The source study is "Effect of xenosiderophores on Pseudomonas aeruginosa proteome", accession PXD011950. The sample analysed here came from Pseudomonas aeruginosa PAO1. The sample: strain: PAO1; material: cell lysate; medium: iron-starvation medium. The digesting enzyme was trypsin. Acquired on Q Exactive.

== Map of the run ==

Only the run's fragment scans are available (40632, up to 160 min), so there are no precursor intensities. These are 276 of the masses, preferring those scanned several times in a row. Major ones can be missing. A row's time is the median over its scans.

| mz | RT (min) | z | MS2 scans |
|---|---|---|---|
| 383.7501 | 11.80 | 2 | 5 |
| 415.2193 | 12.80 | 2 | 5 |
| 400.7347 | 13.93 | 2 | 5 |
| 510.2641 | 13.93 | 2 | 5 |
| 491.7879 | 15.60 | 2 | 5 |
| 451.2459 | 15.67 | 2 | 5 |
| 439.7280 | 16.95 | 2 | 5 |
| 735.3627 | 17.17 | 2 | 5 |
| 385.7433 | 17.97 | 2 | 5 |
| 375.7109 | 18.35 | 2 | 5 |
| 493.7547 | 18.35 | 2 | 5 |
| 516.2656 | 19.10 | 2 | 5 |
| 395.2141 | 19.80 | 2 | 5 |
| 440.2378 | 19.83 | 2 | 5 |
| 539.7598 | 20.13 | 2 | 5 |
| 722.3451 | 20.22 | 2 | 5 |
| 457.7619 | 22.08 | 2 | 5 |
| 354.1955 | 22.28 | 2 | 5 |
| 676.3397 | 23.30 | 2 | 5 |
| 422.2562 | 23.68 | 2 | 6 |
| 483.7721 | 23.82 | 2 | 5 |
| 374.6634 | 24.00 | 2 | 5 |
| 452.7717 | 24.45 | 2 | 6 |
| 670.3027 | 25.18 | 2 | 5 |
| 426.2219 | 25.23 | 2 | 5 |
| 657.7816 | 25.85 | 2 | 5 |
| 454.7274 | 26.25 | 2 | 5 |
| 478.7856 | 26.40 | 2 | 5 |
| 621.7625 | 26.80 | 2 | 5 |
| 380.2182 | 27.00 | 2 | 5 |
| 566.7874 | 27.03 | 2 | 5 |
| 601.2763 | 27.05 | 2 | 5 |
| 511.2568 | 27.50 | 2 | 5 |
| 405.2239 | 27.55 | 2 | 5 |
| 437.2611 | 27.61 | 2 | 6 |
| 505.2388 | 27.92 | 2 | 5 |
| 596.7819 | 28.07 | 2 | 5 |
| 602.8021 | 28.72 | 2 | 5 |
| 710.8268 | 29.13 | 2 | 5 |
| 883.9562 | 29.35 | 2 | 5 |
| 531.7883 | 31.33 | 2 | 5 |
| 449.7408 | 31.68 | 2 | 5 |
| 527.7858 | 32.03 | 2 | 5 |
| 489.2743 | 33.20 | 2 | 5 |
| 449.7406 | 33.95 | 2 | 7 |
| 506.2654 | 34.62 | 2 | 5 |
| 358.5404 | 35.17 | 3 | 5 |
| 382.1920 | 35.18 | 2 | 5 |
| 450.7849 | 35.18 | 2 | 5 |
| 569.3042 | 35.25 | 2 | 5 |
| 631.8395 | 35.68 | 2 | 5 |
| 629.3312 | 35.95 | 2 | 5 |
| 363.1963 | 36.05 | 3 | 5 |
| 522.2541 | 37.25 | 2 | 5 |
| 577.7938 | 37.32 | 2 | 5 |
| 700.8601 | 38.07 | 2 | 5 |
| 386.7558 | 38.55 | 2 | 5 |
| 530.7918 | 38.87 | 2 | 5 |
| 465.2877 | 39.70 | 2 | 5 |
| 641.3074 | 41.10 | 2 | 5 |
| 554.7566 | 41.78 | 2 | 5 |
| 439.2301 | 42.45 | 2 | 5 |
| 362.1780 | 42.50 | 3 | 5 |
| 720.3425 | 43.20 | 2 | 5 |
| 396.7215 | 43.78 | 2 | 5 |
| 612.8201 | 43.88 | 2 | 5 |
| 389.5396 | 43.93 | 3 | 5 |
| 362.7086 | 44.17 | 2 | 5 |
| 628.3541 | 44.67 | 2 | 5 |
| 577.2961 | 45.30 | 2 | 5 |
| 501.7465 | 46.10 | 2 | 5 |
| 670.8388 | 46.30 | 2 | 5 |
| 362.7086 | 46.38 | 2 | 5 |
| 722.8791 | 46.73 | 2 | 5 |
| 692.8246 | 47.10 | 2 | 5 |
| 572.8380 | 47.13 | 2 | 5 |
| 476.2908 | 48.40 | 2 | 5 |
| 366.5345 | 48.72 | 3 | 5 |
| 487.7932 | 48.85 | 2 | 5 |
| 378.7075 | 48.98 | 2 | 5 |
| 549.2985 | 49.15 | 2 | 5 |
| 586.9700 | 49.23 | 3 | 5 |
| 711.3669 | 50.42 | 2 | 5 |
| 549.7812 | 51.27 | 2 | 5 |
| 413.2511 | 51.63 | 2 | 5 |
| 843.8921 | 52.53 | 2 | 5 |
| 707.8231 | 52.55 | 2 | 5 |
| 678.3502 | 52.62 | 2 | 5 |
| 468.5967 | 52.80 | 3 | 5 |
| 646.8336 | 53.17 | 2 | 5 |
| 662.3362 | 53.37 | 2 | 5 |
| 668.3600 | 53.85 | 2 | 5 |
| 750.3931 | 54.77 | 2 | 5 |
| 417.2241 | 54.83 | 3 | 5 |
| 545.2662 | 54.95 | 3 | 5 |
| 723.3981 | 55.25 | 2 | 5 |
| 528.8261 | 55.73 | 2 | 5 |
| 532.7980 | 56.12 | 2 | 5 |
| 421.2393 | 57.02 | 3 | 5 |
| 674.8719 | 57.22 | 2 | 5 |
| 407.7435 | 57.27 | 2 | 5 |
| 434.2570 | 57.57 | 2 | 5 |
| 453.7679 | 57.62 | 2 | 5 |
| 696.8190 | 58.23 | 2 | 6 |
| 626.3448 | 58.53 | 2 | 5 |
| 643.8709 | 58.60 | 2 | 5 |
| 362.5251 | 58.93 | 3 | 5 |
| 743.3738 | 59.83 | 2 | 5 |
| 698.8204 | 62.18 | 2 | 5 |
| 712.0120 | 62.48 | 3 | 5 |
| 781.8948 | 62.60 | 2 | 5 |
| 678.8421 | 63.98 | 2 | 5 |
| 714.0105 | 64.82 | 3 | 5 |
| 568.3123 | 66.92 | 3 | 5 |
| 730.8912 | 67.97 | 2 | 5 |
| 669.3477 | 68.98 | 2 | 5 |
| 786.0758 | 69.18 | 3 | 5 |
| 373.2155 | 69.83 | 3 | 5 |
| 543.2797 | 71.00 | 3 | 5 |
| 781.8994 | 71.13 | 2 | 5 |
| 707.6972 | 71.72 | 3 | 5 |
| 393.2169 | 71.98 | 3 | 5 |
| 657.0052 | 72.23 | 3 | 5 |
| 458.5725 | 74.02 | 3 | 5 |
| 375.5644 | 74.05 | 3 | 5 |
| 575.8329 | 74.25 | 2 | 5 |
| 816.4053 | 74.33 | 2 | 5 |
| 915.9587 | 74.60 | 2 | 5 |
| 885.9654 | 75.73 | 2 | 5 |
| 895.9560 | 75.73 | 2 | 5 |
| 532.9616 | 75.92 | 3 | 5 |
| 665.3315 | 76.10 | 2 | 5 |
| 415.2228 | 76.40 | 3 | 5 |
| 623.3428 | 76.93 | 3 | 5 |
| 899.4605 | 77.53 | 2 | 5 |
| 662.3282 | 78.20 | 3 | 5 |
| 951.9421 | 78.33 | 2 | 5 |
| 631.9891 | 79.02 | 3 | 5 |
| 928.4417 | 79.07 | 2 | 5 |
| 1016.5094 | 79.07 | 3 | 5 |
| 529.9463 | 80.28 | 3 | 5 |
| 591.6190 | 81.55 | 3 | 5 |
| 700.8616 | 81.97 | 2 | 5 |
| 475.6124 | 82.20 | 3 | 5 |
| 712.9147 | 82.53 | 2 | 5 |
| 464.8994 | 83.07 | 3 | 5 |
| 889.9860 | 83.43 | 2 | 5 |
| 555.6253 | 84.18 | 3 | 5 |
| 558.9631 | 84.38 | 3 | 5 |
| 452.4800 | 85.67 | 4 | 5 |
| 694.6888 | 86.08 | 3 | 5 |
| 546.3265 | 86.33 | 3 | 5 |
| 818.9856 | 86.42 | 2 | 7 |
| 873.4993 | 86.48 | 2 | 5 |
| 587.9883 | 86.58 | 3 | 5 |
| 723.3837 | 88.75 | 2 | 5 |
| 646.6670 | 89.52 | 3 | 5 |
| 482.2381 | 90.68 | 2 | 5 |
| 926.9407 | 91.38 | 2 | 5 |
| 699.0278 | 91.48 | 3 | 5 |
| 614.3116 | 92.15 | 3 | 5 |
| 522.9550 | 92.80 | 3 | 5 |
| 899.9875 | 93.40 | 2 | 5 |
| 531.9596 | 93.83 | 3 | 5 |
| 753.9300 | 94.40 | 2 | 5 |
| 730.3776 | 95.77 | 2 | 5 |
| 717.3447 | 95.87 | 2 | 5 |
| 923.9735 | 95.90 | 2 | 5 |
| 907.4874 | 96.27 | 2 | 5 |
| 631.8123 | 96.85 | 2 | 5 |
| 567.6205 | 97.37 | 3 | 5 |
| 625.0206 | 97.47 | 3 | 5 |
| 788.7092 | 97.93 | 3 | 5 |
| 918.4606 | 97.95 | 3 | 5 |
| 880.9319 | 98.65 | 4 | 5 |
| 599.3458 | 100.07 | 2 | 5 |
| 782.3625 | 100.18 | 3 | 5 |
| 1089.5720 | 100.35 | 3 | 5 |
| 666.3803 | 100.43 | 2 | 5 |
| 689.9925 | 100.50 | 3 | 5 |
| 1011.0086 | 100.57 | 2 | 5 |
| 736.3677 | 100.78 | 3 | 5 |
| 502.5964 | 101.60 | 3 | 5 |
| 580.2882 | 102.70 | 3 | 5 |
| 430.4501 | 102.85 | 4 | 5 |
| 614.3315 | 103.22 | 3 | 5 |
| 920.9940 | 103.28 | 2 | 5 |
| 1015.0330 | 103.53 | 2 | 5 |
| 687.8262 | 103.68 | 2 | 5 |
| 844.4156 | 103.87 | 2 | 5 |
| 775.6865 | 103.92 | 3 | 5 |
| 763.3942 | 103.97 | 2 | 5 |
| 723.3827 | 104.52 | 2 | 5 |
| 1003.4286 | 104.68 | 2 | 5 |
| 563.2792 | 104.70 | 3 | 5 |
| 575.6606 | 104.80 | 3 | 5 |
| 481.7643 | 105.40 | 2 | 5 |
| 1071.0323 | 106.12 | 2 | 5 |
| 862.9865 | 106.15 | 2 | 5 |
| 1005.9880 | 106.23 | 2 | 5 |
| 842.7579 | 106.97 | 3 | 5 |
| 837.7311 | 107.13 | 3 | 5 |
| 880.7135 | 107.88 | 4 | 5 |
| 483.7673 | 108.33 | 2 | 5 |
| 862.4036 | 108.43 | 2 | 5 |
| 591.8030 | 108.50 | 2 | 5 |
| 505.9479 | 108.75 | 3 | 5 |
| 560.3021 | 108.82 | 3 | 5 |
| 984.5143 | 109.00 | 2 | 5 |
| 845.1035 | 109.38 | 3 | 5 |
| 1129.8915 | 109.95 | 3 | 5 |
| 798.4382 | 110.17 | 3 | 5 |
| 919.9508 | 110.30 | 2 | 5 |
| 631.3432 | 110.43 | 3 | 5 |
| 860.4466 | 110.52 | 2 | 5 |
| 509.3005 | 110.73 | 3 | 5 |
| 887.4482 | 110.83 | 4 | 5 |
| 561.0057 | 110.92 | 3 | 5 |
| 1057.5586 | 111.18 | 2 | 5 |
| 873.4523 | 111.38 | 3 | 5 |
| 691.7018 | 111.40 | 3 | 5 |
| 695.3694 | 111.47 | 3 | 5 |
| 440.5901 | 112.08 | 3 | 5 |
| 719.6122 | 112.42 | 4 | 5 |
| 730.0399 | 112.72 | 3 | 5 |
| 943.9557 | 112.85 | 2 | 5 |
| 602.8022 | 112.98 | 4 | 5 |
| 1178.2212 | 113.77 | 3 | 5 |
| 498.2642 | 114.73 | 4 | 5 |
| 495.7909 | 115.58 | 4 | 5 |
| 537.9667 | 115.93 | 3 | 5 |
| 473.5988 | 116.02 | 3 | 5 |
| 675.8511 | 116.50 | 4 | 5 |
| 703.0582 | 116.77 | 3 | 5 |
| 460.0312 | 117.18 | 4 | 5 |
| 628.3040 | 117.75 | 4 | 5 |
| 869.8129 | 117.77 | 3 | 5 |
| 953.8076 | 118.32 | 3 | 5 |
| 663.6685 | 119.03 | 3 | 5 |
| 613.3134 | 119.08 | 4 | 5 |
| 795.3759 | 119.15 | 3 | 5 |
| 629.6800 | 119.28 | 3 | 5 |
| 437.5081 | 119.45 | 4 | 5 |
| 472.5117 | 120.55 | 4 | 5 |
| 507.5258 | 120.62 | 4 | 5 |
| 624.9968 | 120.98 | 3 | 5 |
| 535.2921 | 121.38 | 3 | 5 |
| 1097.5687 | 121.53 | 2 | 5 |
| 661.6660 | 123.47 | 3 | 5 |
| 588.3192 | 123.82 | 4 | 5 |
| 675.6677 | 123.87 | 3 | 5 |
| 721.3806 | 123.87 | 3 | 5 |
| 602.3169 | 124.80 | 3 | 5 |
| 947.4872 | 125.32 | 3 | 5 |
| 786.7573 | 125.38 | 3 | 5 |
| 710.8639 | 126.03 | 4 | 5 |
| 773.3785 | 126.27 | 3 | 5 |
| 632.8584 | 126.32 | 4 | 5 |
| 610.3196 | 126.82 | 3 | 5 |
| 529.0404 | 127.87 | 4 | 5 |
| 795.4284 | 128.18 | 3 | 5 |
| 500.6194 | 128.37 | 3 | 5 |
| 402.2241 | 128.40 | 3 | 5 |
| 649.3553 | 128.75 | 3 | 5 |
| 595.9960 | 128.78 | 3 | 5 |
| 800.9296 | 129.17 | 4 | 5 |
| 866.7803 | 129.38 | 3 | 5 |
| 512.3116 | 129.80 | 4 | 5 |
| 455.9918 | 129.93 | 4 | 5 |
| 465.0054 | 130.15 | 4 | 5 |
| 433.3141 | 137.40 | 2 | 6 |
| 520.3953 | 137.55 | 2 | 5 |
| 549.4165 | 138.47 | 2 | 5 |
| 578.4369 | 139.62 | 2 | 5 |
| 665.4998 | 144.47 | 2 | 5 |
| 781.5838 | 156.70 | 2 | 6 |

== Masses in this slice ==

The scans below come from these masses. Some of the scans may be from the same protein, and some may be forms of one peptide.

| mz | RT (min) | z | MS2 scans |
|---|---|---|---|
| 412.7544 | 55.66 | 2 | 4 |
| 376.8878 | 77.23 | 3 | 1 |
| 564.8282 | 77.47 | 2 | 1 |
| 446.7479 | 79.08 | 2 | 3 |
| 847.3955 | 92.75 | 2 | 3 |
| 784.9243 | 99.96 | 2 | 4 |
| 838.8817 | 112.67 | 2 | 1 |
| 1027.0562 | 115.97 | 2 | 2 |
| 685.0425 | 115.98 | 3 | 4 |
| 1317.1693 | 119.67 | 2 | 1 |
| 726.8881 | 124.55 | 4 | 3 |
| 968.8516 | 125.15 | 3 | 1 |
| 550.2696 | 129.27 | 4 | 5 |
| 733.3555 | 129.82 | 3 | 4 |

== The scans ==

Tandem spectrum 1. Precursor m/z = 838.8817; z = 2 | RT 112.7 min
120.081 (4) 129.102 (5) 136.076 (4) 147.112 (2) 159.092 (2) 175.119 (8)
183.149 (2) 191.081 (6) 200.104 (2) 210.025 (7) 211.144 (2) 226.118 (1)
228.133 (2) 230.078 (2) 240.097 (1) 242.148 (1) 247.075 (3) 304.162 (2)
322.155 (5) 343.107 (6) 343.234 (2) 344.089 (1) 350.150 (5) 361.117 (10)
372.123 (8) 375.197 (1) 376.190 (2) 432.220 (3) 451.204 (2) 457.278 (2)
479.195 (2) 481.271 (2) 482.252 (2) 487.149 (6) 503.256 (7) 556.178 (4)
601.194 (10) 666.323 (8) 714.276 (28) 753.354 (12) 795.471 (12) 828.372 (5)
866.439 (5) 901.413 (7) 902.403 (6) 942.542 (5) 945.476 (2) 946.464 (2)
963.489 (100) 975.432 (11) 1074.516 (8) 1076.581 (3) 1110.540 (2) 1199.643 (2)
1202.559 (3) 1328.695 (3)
Fragment ions:
Y immonium	136.076
y1	175.119
int. LP-28	183.149
int. AQ	200.104
int. LP	211.144
int. NL	228.133
int. DN	230.078
int. MD	247.075
y2	304.162
int. MDN	361.117
b3	372.123
y3	432.220
y8^2	482.252
b4	487.149
y4	503.256
b5	601.194
y5	666.323
b6	714.276
y6	753.354
y7	866.439
y8-18	945.476
y8-17	946.464
y8	963.489
y9	1076.581
Putative peptide: [-17.0265]-QEMDNLPLSYAQER (confident)

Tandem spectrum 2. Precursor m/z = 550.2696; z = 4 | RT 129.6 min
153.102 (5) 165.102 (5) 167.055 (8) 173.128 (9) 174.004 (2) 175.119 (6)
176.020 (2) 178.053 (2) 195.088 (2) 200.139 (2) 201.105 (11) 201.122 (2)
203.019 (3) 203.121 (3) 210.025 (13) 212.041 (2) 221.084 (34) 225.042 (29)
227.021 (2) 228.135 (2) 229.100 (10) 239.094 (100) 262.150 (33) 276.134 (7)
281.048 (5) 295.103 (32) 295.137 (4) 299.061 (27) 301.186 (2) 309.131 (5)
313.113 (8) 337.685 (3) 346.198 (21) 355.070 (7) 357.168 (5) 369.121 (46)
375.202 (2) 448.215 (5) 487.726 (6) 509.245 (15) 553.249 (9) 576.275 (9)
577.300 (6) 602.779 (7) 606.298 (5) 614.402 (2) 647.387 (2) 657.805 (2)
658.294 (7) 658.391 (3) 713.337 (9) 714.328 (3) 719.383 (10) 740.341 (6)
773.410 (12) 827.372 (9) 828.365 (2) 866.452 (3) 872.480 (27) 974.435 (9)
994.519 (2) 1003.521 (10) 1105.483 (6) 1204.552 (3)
Fragment ions:
a2	173.128
y1	175.119
b2	201.122
y2	262.150
b6-17^2	295.137
int. GHN	309.131
y6^2	357.168
int. FQV	375.202
y4	448.215
y8^2	487.726
b5	509.245
y9^2	553.249
y5	576.275
y10^2	602.779
b6	606.298
y11-18^2	657.805
y11-17^2	658.294
y6	713.337
b7	719.383
y12^2	740.341
y7	827.372
b8	866.452
y8	974.435
b9	994.519
y9	1105.483
y10	1204.552
Putative peptide: SLGHNPLFQVMFNHQADSR (confident)

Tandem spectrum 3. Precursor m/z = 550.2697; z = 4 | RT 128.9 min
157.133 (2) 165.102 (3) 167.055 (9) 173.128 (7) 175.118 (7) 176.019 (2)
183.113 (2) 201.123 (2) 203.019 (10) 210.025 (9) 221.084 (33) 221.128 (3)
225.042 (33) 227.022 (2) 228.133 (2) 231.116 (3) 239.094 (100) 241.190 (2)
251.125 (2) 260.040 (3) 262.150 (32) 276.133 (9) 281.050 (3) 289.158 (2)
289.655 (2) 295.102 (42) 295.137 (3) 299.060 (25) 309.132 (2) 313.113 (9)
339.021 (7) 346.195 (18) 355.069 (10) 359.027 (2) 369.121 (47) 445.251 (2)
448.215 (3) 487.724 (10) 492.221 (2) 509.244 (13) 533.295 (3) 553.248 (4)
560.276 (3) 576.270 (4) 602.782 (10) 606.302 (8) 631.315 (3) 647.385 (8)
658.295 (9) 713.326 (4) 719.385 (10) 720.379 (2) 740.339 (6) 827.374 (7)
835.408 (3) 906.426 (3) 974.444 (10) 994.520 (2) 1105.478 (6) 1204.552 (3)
The same precursor as scan 2. The peaks in common include that scan's y7, y8, y8^2, y9, y9^2, y10, y10^2 and y12^2.
Fragment ions:
a2	173.128
y1	175.118
b2-18	183.113
b2	201.123
y2	262.150
b6-17^2	295.137
int. GHN	309.132
y4	448.215
y8^2	487.724
b5-17	492.221
b5	509.244
y9^2	553.248
y5	576.270
y10^2	602.782
b6	606.302
y11-17^2	658.295
y6	713.326
b7	719.385
y12^2	740.339
y7	827.374
y8	974.444
b9	994.520
y9	1105.478
y10	1204.552
Putative peptide: SLGHNPLFQVMFNHQADSR (confident)

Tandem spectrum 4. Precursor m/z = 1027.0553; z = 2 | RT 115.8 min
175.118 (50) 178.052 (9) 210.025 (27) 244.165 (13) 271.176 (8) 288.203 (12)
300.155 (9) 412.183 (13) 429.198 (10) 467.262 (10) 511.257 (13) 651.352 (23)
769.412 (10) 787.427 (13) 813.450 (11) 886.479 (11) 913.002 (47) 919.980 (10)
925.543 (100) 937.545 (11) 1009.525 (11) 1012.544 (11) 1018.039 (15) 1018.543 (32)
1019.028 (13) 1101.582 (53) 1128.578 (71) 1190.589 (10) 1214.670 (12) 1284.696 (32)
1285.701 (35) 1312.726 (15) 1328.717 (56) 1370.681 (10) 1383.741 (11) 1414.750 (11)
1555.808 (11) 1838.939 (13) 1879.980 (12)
Fragment ions:
y1	175.118
y2-17	271.176
y2	288.203
b3	300.155
int. EQGP	412.183
b4	429.198
b7	769.412
y16^2	913.002
y8	925.543
p-18^2	1018.039
p-17^2	1018.543
b10	1128.578
y11	1284.696
y11 M+1	1285.701
b12	1370.681
Putative peptide: VEAEIARPFDLEQGPLLR (probable)

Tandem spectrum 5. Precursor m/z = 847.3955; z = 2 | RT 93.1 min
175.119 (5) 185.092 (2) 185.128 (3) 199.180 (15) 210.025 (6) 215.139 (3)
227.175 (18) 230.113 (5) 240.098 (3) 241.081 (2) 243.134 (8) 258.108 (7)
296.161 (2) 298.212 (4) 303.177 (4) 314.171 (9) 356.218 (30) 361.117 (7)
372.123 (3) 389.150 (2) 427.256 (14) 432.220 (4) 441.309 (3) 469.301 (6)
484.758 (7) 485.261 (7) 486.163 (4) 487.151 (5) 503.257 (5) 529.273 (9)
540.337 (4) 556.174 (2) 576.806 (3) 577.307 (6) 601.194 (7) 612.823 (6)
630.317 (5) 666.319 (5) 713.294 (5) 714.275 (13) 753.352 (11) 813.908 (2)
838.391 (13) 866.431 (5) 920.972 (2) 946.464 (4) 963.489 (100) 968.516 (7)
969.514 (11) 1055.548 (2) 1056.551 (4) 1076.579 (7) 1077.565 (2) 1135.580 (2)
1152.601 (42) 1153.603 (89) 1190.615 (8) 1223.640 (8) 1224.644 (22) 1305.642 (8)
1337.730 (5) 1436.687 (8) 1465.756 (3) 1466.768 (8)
Compared with scan 1, this peptide measures about 17.03 Da heavier. The peaks in common include scan 1's y1, y3, y4, y5, y6, y7, y8 and y9. Moved by the same mass: scan 1's b3 to 389.150.
Fragment ions:
y1	175.119
a2	230.113
b2-18	240.098
b2-17	241.081
b2	258.108
int. MDN	361.117
b3-17	372.123
b3	389.150
y3	432.220
b4-18	486.163
b4-17	487.151
y4	503.257
b5-17	601.194
y5	666.319
b6-18	713.294
b6-17	714.275
y6	753.352
p-18^2	838.391
y7	866.431
y8-17	946.464
y8	963.489
y9	1076.579
y10	1190.615
y11	1305.642
y12	1436.687
Putative peptide: QEMDNLPLSYAQER (confident)
Likely interfering peptide: LIEIAPSPQLTPEQR, 2+, precursor 846.47. Ions: b2 227.175, y2 303.177, b3 356.218, b4 469.301, y4 529.273, b5 540.337, y5 630.317, y8 968.516, y9 1055.548, y10 1152.601, y11 1223.640, y13 1465.756

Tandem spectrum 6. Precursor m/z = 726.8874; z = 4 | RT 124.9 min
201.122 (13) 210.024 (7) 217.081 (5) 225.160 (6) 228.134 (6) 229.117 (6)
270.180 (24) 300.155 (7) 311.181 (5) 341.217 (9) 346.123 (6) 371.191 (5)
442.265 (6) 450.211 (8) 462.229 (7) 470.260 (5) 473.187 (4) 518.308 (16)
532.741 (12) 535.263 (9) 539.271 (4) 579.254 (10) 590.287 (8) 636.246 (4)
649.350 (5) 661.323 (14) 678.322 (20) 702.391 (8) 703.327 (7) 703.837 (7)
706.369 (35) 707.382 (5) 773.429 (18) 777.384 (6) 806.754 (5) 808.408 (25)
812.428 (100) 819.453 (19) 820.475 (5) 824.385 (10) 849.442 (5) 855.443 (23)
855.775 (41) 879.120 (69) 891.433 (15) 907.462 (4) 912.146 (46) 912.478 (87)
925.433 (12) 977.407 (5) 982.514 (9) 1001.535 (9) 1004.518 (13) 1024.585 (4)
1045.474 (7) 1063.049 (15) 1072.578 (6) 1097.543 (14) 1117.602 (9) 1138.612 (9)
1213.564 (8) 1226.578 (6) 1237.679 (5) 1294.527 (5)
Fragment ions:
b3	270.180
int. VAE	300.155
int. PGR	311.181
b4	341.217
a5	442.265
b5	470.260
y8^2	532.741
y4	535.263
y13^3	539.271
y13^2	808.408
y21^3	812.428
y22^3	855.443
y22^3 M+1	855.775
y23^3	879.120
y24^3	912.146
y24^3 M+1	912.478
y18^2	1063.049
Putative peptide: GIVAEPGRPVAELPLLLDEERDC[+57.0215]LSR (probable)

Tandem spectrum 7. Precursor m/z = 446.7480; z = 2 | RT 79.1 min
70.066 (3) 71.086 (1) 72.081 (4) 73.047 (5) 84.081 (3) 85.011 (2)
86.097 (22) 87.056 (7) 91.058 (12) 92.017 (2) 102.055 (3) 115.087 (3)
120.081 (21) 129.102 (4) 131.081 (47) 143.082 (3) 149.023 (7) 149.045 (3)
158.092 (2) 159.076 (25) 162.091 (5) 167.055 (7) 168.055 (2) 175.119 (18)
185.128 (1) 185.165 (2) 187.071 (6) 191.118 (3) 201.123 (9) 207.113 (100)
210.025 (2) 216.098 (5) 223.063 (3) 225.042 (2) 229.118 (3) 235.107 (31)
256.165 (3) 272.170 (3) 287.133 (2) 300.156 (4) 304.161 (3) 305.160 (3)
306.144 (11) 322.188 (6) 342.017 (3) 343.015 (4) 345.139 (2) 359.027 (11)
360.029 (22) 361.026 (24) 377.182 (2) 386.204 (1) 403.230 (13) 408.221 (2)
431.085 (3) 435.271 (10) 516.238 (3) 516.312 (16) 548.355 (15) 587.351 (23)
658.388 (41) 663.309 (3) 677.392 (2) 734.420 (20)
Fragment ions:
V immonium	72.081
L/I immonium	86.097
E immonium	102.055
int. AA-28	115.087
F immonium	120.081
int. AA	143.082
y1-17	158.092
y1	175.119
int. AL	185.128
int. VE-28	201.123
a2	207.113
int. VE	229.118
b2	235.107
int. AAL	256.165
y2-17	287.133
y2	304.161
b3	306.144
b4	377.182
y3-17	386.204
y3	403.230
y4	516.312
y5	587.351
y6	658.388
Putative peptide: SFAALVER (confident)
Likely interfering peptide: SAGELIFR, 2+, precursor 446.75. Ions: b2 159.076, b3 216.098, y2 322.188, b4 345.139, y3 435.271, y4 548.355, y6 734.420

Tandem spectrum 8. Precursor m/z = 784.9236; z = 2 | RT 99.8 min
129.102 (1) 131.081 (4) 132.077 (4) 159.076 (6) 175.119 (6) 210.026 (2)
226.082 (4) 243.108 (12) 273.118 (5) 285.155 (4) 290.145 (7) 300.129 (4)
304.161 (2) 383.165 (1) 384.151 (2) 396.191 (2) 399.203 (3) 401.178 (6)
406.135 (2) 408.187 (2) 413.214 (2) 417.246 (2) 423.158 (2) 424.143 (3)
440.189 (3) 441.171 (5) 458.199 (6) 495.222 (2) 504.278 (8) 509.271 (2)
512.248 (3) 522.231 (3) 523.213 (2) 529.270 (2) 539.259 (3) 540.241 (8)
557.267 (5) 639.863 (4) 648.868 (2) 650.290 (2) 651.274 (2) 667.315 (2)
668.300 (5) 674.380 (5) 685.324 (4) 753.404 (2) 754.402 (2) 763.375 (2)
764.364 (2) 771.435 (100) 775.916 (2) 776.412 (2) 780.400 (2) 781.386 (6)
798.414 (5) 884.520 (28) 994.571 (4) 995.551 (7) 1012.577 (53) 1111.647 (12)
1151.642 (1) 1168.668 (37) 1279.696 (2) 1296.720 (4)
Fragment ions:
a2	131.081
b2	159.076
y1	175.119
int. NQ	243.108
b3	273.118
int. QGV	285.155
int. NQG	300.129
y2	304.161
b4-18	383.165
b4-17	384.151
b4	401.178
int. QGVQ	413.214
y3	417.246
b5-18	440.189
b5-17	441.171
b5	458.199
y4	504.278
a6	529.270
b6-18	539.259
b6-17	540.241
b6	557.267
y12-18^2	639.863
y12^2	648.868
b7-18	667.315
b7-17	668.300
y6	674.380
b7	685.324
y7-17	754.402
y7	771.435
p-18^2	775.916
p-17^2	776.412
b8-18	780.400
b8-17	781.386
b8	798.414
y8	884.520
y9-18	994.571
y9-17	995.551
y9	1012.577
y10	1111.647
y11-17	1151.642
y11	1168.668
y12-17	1279.696
y12	1296.720
Putative peptide: SANQGVQLPGLSLER (confident)

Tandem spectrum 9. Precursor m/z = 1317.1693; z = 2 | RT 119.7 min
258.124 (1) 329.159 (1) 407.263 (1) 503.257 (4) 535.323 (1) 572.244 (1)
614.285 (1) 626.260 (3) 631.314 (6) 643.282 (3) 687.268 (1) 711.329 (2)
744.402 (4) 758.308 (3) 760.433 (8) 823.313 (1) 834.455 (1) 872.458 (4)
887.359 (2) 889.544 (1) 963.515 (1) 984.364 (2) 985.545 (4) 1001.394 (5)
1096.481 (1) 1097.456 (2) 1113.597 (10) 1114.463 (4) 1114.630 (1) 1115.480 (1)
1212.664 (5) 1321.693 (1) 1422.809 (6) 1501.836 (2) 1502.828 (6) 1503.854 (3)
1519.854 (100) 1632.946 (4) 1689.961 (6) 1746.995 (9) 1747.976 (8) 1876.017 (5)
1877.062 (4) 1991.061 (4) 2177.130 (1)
Fragment ions:
b2	258.124
b3	329.159
int. PPLV	407.263
y4	503.257
int. PPLVQ	535.323
b5	572.244
y5-17	614.285
b6-17	626.260
y5	631.314
b6	643.282
y6	744.402
b7	758.308
y13^2	760.433
y7	872.458
b8	887.359
b10-17	984.364
y8	985.545
b10	1001.394
b11-18	1096.481
b11-17	1097.456
y9	1113.597
b11	1114.463
y10	1212.664
y12	1422.809
y13-18	1501.836
y13-17	1502.828
y13	1519.854
y14	1632.946
y15	1689.961
y16	1746.995
y17	1876.017
y18	1991.061
Putative peptide: AWAENADEGGLPPLVQLQIQEQAR (confident)

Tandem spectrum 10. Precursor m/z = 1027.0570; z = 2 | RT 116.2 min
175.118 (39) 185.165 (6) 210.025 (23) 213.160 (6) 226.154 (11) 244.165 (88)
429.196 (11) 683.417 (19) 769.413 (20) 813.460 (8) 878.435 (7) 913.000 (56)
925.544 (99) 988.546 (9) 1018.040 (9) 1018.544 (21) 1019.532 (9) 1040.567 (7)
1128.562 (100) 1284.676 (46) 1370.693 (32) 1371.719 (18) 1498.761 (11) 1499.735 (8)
The same precursor as scan 4 and at about the same time. The peaks in common include that scan's b4, b7, b10, b12, y1, y8, y11 and y16^2.
Fragment ions:
y1	175.118
b4	429.196
y6	683.417
b7	769.413
y16^2	913.000
y8	925.544
p-18^2	1018.040
p-17^2	1018.544
y9	1040.567
b10	1128.562
y11	1284.676
b12	1370.693
b13	1498.761
Putative peptide: VEAEIARPFDLEQGPLLR (probable)

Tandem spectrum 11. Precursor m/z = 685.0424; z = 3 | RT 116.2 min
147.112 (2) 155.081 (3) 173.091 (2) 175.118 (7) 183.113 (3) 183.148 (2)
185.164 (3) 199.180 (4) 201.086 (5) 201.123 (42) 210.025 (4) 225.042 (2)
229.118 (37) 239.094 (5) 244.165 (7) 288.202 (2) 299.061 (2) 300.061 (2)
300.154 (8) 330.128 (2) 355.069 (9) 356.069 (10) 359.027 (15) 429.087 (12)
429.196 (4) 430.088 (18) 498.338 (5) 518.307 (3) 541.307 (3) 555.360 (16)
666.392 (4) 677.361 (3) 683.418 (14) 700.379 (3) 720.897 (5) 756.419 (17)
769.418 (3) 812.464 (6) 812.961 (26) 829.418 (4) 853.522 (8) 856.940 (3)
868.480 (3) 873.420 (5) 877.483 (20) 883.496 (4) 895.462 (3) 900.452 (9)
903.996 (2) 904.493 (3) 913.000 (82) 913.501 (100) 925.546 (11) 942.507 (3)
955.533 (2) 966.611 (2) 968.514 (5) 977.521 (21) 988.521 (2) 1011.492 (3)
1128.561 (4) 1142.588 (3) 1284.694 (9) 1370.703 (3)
Same neutral mass as scan 10, in a different charge state and at about the same time. Shared peaks include that scan's b7, b10, b12, y1, y6, y8, y11 and y16^2.
Fragment ions:
int. GP	155.081
int. EA-28	173.091
y1	175.118
int. EA	201.086
a2	201.123
b2	229.118
y2	288.202
b3	300.154
int. EAE	330.128
b4	429.196
y4	498.338
y5	555.360
y6-17	666.392
y6	683.418
y12^2	720.897
y13^2	756.419
b7	769.418
y7	812.464
y14^2	812.961
y15-18^2	868.480
y15^2	877.483
y16-18^2	903.996
y16-17^2	904.493
y16^2	913.000
y16^2 M+1	913.501
y8	925.546
y17-18^2	968.514
y17^2	977.521
b10	1128.561
y11	1284.694
b12	1370.703
Putative peptide: VEAEIARPFDLEQGPLLR (confident)

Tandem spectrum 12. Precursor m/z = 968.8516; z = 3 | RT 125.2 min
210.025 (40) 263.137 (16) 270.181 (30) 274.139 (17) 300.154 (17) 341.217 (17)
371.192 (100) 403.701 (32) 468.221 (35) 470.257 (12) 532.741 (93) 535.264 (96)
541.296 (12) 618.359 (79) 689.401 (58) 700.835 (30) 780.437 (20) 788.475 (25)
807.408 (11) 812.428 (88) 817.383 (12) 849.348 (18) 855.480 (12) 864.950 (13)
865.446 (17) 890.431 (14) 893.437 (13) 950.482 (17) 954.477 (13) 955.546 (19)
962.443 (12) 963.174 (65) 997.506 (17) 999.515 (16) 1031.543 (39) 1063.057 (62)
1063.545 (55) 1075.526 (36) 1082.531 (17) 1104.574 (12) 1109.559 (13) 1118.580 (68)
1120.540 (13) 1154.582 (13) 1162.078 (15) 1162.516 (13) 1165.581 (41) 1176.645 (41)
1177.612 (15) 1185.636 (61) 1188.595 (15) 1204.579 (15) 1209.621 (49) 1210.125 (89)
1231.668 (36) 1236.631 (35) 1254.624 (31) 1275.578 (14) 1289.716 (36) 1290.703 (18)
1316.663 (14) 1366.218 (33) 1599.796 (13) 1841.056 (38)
The same neutral mass as scan 6, at another charge and at about the same time. Shared peaks include scan 6's b3, b4, b5, y4, y8^2 and y18^2.
Fragment ions:
b3	270.181
int. VAE	300.154
b4	341.217
y6^2	403.701
y7^2	468.221
b5	470.257
y8^2	532.741
y4	535.264
b8	780.437
y14^2	864.950
y14^2 M+1	865.446
p-17^3	963.174
y18^2	1063.057
b12	1176.645
b22^2	1185.636
y21-17^2	1209.621
y21-17^2 M+1	1210.125
y10-17	1275.578
b13	1289.716
b18	1841.056
Putative peptide: GIVAEPGRPVAELPLLLDEERDC[+57.0215]LSR (probable)

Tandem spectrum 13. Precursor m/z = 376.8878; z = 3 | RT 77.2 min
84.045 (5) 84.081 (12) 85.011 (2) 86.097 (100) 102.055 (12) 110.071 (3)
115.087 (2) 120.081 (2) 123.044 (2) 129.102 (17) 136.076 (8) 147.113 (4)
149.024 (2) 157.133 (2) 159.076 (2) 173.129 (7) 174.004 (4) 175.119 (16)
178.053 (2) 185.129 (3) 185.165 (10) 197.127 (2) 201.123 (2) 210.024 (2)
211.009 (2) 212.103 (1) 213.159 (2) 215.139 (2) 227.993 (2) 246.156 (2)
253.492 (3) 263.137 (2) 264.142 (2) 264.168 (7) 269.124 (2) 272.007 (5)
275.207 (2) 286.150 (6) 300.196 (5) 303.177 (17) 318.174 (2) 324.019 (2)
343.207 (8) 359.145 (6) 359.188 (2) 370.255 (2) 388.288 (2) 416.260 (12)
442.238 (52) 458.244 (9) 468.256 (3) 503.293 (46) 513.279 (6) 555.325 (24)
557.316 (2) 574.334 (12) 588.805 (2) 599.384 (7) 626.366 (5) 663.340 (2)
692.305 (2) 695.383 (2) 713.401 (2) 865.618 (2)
Fragment ions:
Q-17 immonium	84.045
L/I immonium	86.097
int. IA-28	157.133
int. AS	159.076
int. SL-28	173.129
y1	175.119
int. IA	185.129
int. SL	201.123
y2-17	286.150
y2	303.177
y3	416.260
b4	442.238
y4	503.293
b5	555.325
y5	574.334
b6	626.366
b7-18	695.383
b7	713.401
Putative peptide: GRLDIASLQR (confident)

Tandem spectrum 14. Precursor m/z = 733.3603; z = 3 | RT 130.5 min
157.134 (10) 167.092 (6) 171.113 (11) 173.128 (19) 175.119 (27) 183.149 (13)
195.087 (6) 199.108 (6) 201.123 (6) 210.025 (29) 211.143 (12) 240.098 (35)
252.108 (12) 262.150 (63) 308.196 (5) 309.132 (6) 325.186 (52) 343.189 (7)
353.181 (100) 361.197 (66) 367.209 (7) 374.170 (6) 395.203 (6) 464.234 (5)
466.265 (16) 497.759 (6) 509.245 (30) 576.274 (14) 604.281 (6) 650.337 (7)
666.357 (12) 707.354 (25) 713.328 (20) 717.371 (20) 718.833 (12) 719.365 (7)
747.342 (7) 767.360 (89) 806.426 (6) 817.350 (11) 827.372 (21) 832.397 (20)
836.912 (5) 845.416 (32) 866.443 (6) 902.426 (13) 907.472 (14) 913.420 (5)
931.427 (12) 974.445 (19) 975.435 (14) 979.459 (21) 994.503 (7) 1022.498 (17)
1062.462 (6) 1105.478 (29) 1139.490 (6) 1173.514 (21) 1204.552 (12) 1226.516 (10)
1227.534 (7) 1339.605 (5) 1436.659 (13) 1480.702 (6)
Same neutral mass as scan 3, at another charge, but 2 min later. Recurring here: scan 3's y1, y2, y5, y6, y7, y8, y9 and y10.
Fragment ions:
a2	173.128
y1	175.119
b2	201.123
y2	262.150
int. GHN	309.132
int. NPL	325.186
a4	367.209
b4	395.203
b9^2	497.759
b5	509.245
y5	576.274
y6	713.328
y7	827.372
y14-17^2	836.912
y14^2	845.416
b8	866.443
y15^2	902.426
y8	974.445
b9	994.503
y9	1105.478
y10	1204.552
Putative peptide: SLGHNPLFQVMFNHQADSR (confident)

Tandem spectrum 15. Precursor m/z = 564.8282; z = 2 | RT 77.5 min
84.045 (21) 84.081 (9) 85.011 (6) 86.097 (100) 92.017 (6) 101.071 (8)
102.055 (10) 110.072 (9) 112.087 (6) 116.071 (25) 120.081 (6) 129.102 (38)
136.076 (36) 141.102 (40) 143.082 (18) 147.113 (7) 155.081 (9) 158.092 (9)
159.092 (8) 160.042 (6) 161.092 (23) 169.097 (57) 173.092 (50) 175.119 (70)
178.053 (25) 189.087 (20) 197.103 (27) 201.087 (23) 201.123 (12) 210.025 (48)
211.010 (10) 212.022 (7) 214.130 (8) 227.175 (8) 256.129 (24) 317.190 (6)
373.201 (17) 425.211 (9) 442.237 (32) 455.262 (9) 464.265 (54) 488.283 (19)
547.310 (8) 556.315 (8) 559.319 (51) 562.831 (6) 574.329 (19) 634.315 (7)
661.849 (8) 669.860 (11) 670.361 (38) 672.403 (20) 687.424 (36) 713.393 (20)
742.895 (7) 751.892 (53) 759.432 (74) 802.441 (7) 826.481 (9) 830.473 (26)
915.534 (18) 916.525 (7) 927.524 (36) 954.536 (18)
The same neutral mass as scan 13, in a different charge state and at about the same time. Shared peaks include scan 13's b4, b7, y1 and y5.
Fragment ions:
Q-17 immonium	84.045
L/I immonium	86.097
Q immonium	101.071
R-17 immonium	112.087
y1-17	158.092
y1	175.119
b2-17	197.103
b2	214.130
b4-17	425.211
b4	442.237
p-17^2	556.315
y5	574.329
y6	687.424
b7	713.393
y7	802.441
b8	826.481
y8	915.534
b9	954.536
Putative peptide: GRLDIASLQR (confident)

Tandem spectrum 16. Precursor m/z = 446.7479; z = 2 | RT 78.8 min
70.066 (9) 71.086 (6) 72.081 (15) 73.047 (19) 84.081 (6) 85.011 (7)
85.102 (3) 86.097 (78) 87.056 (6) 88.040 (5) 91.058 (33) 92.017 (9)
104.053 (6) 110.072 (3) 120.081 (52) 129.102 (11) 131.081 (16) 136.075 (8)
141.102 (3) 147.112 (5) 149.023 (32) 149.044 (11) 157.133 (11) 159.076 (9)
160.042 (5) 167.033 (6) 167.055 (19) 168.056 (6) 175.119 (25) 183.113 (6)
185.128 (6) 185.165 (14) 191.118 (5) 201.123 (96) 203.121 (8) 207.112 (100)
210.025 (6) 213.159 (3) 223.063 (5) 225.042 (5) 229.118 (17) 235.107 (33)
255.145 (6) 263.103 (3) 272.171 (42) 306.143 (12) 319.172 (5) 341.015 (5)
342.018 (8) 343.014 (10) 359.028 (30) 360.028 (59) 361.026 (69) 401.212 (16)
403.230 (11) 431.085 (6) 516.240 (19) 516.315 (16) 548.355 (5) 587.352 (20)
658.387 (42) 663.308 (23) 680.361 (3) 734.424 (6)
Same precursor as scan 7 and at about the same time. Recurring here: scan 7's b2, b3, y1, y3, y4, y5 and y6.
Fragment ions:
V immonium	72.081
L/I immonium	86.097
F immonium	120.081
y1	175.119
a2	207.112
b2	235.107
b3	306.143
y3	403.230
y4	516.315
y5	587.352
y6	658.387
Putative peptide: SFAALVER (confident)

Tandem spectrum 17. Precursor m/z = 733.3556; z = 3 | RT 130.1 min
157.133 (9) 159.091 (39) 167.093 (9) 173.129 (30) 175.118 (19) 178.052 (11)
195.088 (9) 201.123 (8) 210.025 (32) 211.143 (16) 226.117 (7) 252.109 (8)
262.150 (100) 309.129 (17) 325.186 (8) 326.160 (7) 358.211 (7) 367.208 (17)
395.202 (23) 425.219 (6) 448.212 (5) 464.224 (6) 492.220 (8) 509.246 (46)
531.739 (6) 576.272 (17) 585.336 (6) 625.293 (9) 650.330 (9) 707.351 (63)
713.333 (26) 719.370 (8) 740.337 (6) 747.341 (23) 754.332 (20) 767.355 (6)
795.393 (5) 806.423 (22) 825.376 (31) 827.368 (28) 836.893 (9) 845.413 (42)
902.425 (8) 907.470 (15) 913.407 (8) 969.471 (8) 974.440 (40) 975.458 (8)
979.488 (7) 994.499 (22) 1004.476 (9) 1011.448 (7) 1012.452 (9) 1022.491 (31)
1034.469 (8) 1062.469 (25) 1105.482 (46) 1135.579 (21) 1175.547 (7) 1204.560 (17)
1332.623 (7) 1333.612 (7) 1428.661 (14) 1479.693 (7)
The same neutral mass as scan 2, in a different charge state and at about the same time. The peaks in common include that scan's y4, y5, y6, y7, y8, y9, y10 and y12^2.
Fragment ions:
int. GH-28	167.093
a2	173.129
y1	175.118
int. GH	195.088
b2	201.123
int. PL	211.143
int. HN	252.109
y2	262.150
int. GHN	309.129
int. NPL	325.186
int. PLF	358.211
a4	367.208
b4	395.202
b8-17^2	425.219
y4	448.212
b5-17	492.220
b5	509.246
y5	576.272
int. PLFQV	585.336
y6	713.333
b7	719.370
y12^2	740.337
y7	827.368
y14-17^2	836.893
y14^2	845.413
y15^2	902.425
y8	974.440
b9	994.499
y9	1105.482
y10	1204.560
y11	1332.623
y12	1479.693
Putative peptide: SLGHNPLFQVMFNHQADSR (confident)

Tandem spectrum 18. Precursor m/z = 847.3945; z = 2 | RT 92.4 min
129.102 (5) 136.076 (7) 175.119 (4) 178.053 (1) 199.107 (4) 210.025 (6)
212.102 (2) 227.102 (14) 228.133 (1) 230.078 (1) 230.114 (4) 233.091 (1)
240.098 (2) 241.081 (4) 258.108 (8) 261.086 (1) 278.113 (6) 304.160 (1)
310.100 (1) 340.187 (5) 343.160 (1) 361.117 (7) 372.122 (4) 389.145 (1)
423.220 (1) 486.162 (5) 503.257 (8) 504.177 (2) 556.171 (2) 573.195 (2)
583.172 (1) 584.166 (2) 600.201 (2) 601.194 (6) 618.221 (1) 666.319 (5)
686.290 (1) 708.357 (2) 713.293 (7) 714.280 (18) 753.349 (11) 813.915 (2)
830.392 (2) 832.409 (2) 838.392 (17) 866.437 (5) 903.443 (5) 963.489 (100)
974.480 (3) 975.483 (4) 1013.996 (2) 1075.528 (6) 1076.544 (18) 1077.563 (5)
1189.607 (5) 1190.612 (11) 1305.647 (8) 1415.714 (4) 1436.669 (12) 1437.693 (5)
The same precursor as scan 5. Shared peaks include scan 5's y4, y5, y6, y7, y8, y10, y11 and y12.
Fragment ions:
Y immonium	136.076
y1	175.119
int. NL	228.133
int. DN	230.078
a2	230.114
b2-18	240.098
b2-17	241.081
b2	258.108
y2	304.160
int. DNL	343.160
int. MDN	361.117
b3-17	372.122
b3	389.145
b4-18	486.162
y4	503.257
b4	504.177
b5-18	600.201
b5-17	601.194
b5	618.221
y5	666.319
b6-18	713.293
b6-17	714.280
y6	753.349
p-18^2	838.392
y7	866.437
y8	963.489
y10	1190.612
y11	1305.647
y12	1436.669
Putative peptide: QEMDNLPLSYAQER (confident)
Likely interfering peptide: YNPEITAADLNDVEK, 2+, precursor 846.41. Ions: b2 278.113, y7 832.409, y8 903.443, y9 974.480, y10 1075.528

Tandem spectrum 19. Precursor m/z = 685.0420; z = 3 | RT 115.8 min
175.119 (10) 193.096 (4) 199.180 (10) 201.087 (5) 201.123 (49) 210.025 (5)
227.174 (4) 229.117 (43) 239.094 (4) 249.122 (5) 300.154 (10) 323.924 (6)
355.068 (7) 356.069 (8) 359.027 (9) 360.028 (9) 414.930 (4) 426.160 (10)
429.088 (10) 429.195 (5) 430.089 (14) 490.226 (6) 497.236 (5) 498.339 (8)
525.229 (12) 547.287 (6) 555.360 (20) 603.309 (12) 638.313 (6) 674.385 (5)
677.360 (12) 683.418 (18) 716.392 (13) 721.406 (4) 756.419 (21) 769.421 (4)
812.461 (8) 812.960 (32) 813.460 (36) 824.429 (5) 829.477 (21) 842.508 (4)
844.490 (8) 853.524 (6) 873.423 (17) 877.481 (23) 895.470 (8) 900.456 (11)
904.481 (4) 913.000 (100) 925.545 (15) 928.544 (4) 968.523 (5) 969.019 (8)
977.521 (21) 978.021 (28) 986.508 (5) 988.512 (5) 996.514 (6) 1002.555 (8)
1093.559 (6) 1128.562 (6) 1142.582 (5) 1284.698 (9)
Same precursor as scan 11 and at about the same time. Recurring here: that scan's y7, y8, y11, y13^2, y14^2, y15^2, y16^2 and y17^2.
Fragment ions:
y1	175.119
int. LL-28	199.180
int. EA	201.087
a2	201.123
int. LL	227.174
b2	229.117
b3	300.154
b4	429.195
y4	498.339
y5	555.360
y6	683.418
y13^2	756.419
b7	769.421
y7	812.461
y14^2	812.960
y14^2 M+1	813.460
y15^2	877.481
y16-17^2	904.481
y16^2	913.000
y8	925.545
y17-18^2	968.523
y17-18^2 M+1	969.019
y17^2	977.521
y17^2 M+1	978.021
b9-17	996.514
b10	1128.562
y11	1284.698
Putative peptide: VEAEIARPFDLEQGPLLR (confident)

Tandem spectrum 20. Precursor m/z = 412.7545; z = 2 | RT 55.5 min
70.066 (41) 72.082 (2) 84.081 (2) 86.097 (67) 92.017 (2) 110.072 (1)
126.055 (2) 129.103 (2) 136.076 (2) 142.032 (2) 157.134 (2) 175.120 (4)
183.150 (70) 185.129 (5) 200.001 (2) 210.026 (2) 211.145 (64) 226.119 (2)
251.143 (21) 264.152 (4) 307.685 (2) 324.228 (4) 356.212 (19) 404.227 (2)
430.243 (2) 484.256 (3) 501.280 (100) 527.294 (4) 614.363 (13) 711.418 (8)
Fragment ions:
P immonium	70.066
L/I immonium	86.097
y1	175.120
a2	183.150
b2	211.145
int. PQ	226.119
y4^2	251.143
y5^2	307.685
b3	324.228
y6^2	356.212
y3	404.227
y4-17	484.256
y4	501.280
y5	614.363
y6	711.418
Putative peptide: LPIPQTR (confident)

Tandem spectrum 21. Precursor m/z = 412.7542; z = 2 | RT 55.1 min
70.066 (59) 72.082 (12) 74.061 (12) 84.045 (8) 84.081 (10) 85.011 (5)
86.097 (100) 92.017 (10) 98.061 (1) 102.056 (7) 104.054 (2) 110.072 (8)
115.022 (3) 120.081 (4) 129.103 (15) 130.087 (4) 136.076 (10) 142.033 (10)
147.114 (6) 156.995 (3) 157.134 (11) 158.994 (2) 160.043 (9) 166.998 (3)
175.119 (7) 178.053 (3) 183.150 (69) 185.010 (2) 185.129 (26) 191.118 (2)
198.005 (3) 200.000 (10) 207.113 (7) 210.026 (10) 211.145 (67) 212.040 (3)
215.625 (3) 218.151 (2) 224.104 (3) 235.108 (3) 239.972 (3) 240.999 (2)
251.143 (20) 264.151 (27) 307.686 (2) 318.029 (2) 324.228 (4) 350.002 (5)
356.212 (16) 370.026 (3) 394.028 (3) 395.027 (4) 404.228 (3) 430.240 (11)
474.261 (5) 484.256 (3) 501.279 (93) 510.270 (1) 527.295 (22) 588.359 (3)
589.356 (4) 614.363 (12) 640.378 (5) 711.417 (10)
Same precursor as scan 20 and at about the same time. Recurring here: scan 20's y1, y3, y4, y4^2, y5, y5^2, y6 and y6^2.
Fragment ions:
P immonium	70.066
T immonium	74.061
Q-17 immonium	84.045
L/I immonium	86.097
y1	175.119
a2	183.150
b2	211.145
y4^2	251.143
y5^2	307.686
b3	324.228
y6^2	356.212
y3	404.228
y4-17	484.256
y4	501.279
y5	614.363
y6	711.417
Putative peptide: LPIPQTR (probable)

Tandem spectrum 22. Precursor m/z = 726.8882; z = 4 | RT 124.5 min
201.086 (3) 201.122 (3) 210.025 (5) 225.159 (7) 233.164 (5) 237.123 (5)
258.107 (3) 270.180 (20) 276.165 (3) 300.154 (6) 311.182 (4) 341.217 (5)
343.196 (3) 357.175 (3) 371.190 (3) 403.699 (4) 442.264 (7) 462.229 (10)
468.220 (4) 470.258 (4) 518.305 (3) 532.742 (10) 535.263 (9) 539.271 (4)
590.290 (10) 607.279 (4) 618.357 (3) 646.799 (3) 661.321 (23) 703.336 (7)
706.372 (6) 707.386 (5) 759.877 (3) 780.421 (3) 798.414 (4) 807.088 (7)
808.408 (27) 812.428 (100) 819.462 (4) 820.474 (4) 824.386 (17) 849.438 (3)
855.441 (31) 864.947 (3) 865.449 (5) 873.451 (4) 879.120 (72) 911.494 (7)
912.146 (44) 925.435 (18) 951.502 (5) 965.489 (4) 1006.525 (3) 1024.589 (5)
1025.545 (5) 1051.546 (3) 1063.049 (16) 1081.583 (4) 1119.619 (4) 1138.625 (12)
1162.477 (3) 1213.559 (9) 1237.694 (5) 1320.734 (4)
Same precursor as scan 6 and at about the same time. Shared peaks include scan 6's y8^2, y13^2, y13^3, y18^2, y21^3, y22^3, y23^3 and y24^3.
Fragment ions:
int. AE	201.086
int. LS	201.122
b3	270.180
int. VAE	300.154
int. PGR	311.182
b4	341.217
y6^2	403.699
a5	442.264
y7^2	468.220
b5	470.258
y8^2	532.742
y4	535.263
y13^3	539.271
y10^2	646.799
y11^2	703.336
y12^2	759.877
y13^2	808.408
y21^3	812.428
y22^3	855.441
y14^2	864.947
y14^2 M+1	865.449
y23^3	879.120
y24^3	912.146
y18^2	1063.049
y9-17	1162.477
Putative peptide: GIVAEPGRPVAELPLLLDEERDC[+57.0215]LSR (confident)

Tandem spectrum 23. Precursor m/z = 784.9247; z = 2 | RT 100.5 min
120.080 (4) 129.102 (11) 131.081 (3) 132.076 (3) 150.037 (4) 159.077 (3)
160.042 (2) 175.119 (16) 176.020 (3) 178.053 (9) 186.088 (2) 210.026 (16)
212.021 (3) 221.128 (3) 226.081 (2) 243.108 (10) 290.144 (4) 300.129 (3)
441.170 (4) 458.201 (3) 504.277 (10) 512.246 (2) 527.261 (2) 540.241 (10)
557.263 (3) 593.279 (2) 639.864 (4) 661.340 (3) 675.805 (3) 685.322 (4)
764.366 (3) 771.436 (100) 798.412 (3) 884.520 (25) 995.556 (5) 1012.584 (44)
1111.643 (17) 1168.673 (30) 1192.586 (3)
Same precursor as scan 8. Recurring here: scan 8's b8, y1, y4, y7, y8, y9, y10 and y11.
Fragment ions:
a2	131.081
b2	159.077
y1	175.119
int. AN	186.088
int. NQ	243.108
int. NQG	300.129
b5-17	441.170
b5	458.201
y4	504.277
b6-17	540.241
b6	557.263
y12-18^2	639.864
b7	685.322
y7	771.436
b8	798.412
y8	884.520
y9-17	995.556
y9	1012.584
y10	1111.643
y11	1168.673
Putative peptide: SANQGVQLPGLSLER (confident)

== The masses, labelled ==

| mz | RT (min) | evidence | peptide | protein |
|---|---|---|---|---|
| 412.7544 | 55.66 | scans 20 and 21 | LPIPQTR | pvdJ |
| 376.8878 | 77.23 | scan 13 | GRLDIASLQR | pvdJ |
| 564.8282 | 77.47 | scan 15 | GRLDIASLQR | pvdJ |
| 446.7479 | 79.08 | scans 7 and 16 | SFAALVER | pvdJ |
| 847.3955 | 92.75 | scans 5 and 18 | QEMDNLPLSYAQER | pvdJ |
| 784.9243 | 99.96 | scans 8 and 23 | SANQGVQLPGLSLER | pvdJ |
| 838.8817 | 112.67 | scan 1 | [-17.0265]-QEMDNLPLSYAQER | pvdJ |
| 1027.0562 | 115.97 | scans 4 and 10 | VEAEIARPFDLEQGPLLR | pvdJ |
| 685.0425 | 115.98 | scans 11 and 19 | VEAEIARPFDLEQGPLLR | pvdJ |
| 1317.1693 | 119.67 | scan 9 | AWAENADEGGLPPLVQLQIQEQAR | pvdJ |
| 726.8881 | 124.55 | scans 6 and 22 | GIVAEPGRPVAELPLLLDEERDC[+57.0215]LSR | pvdJ |
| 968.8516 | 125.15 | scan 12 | GIVAEPGRPVAELPLLLDEERDC[+57.0215]LSR | pvdJ |
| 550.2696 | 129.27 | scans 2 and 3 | SLGHNPLFQVMFNHQADSR | pvdJ |
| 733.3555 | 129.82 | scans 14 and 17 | SLGHNPLFQVMFNHQADSR | pvdJ |

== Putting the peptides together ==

- Scans 1, 2, 3, 4, 5, 6, 7, 8, 9, 10, 11, 12, 13, 14, 15, 16, 17, 18, 19, 20, 21, 22 and 23: 9 peptides of PvdJ (pvdJ, Q9I181). These scans cover residues 6-26, 50-67, 111-128, 352-385 and 437-486 of its 2157 residues.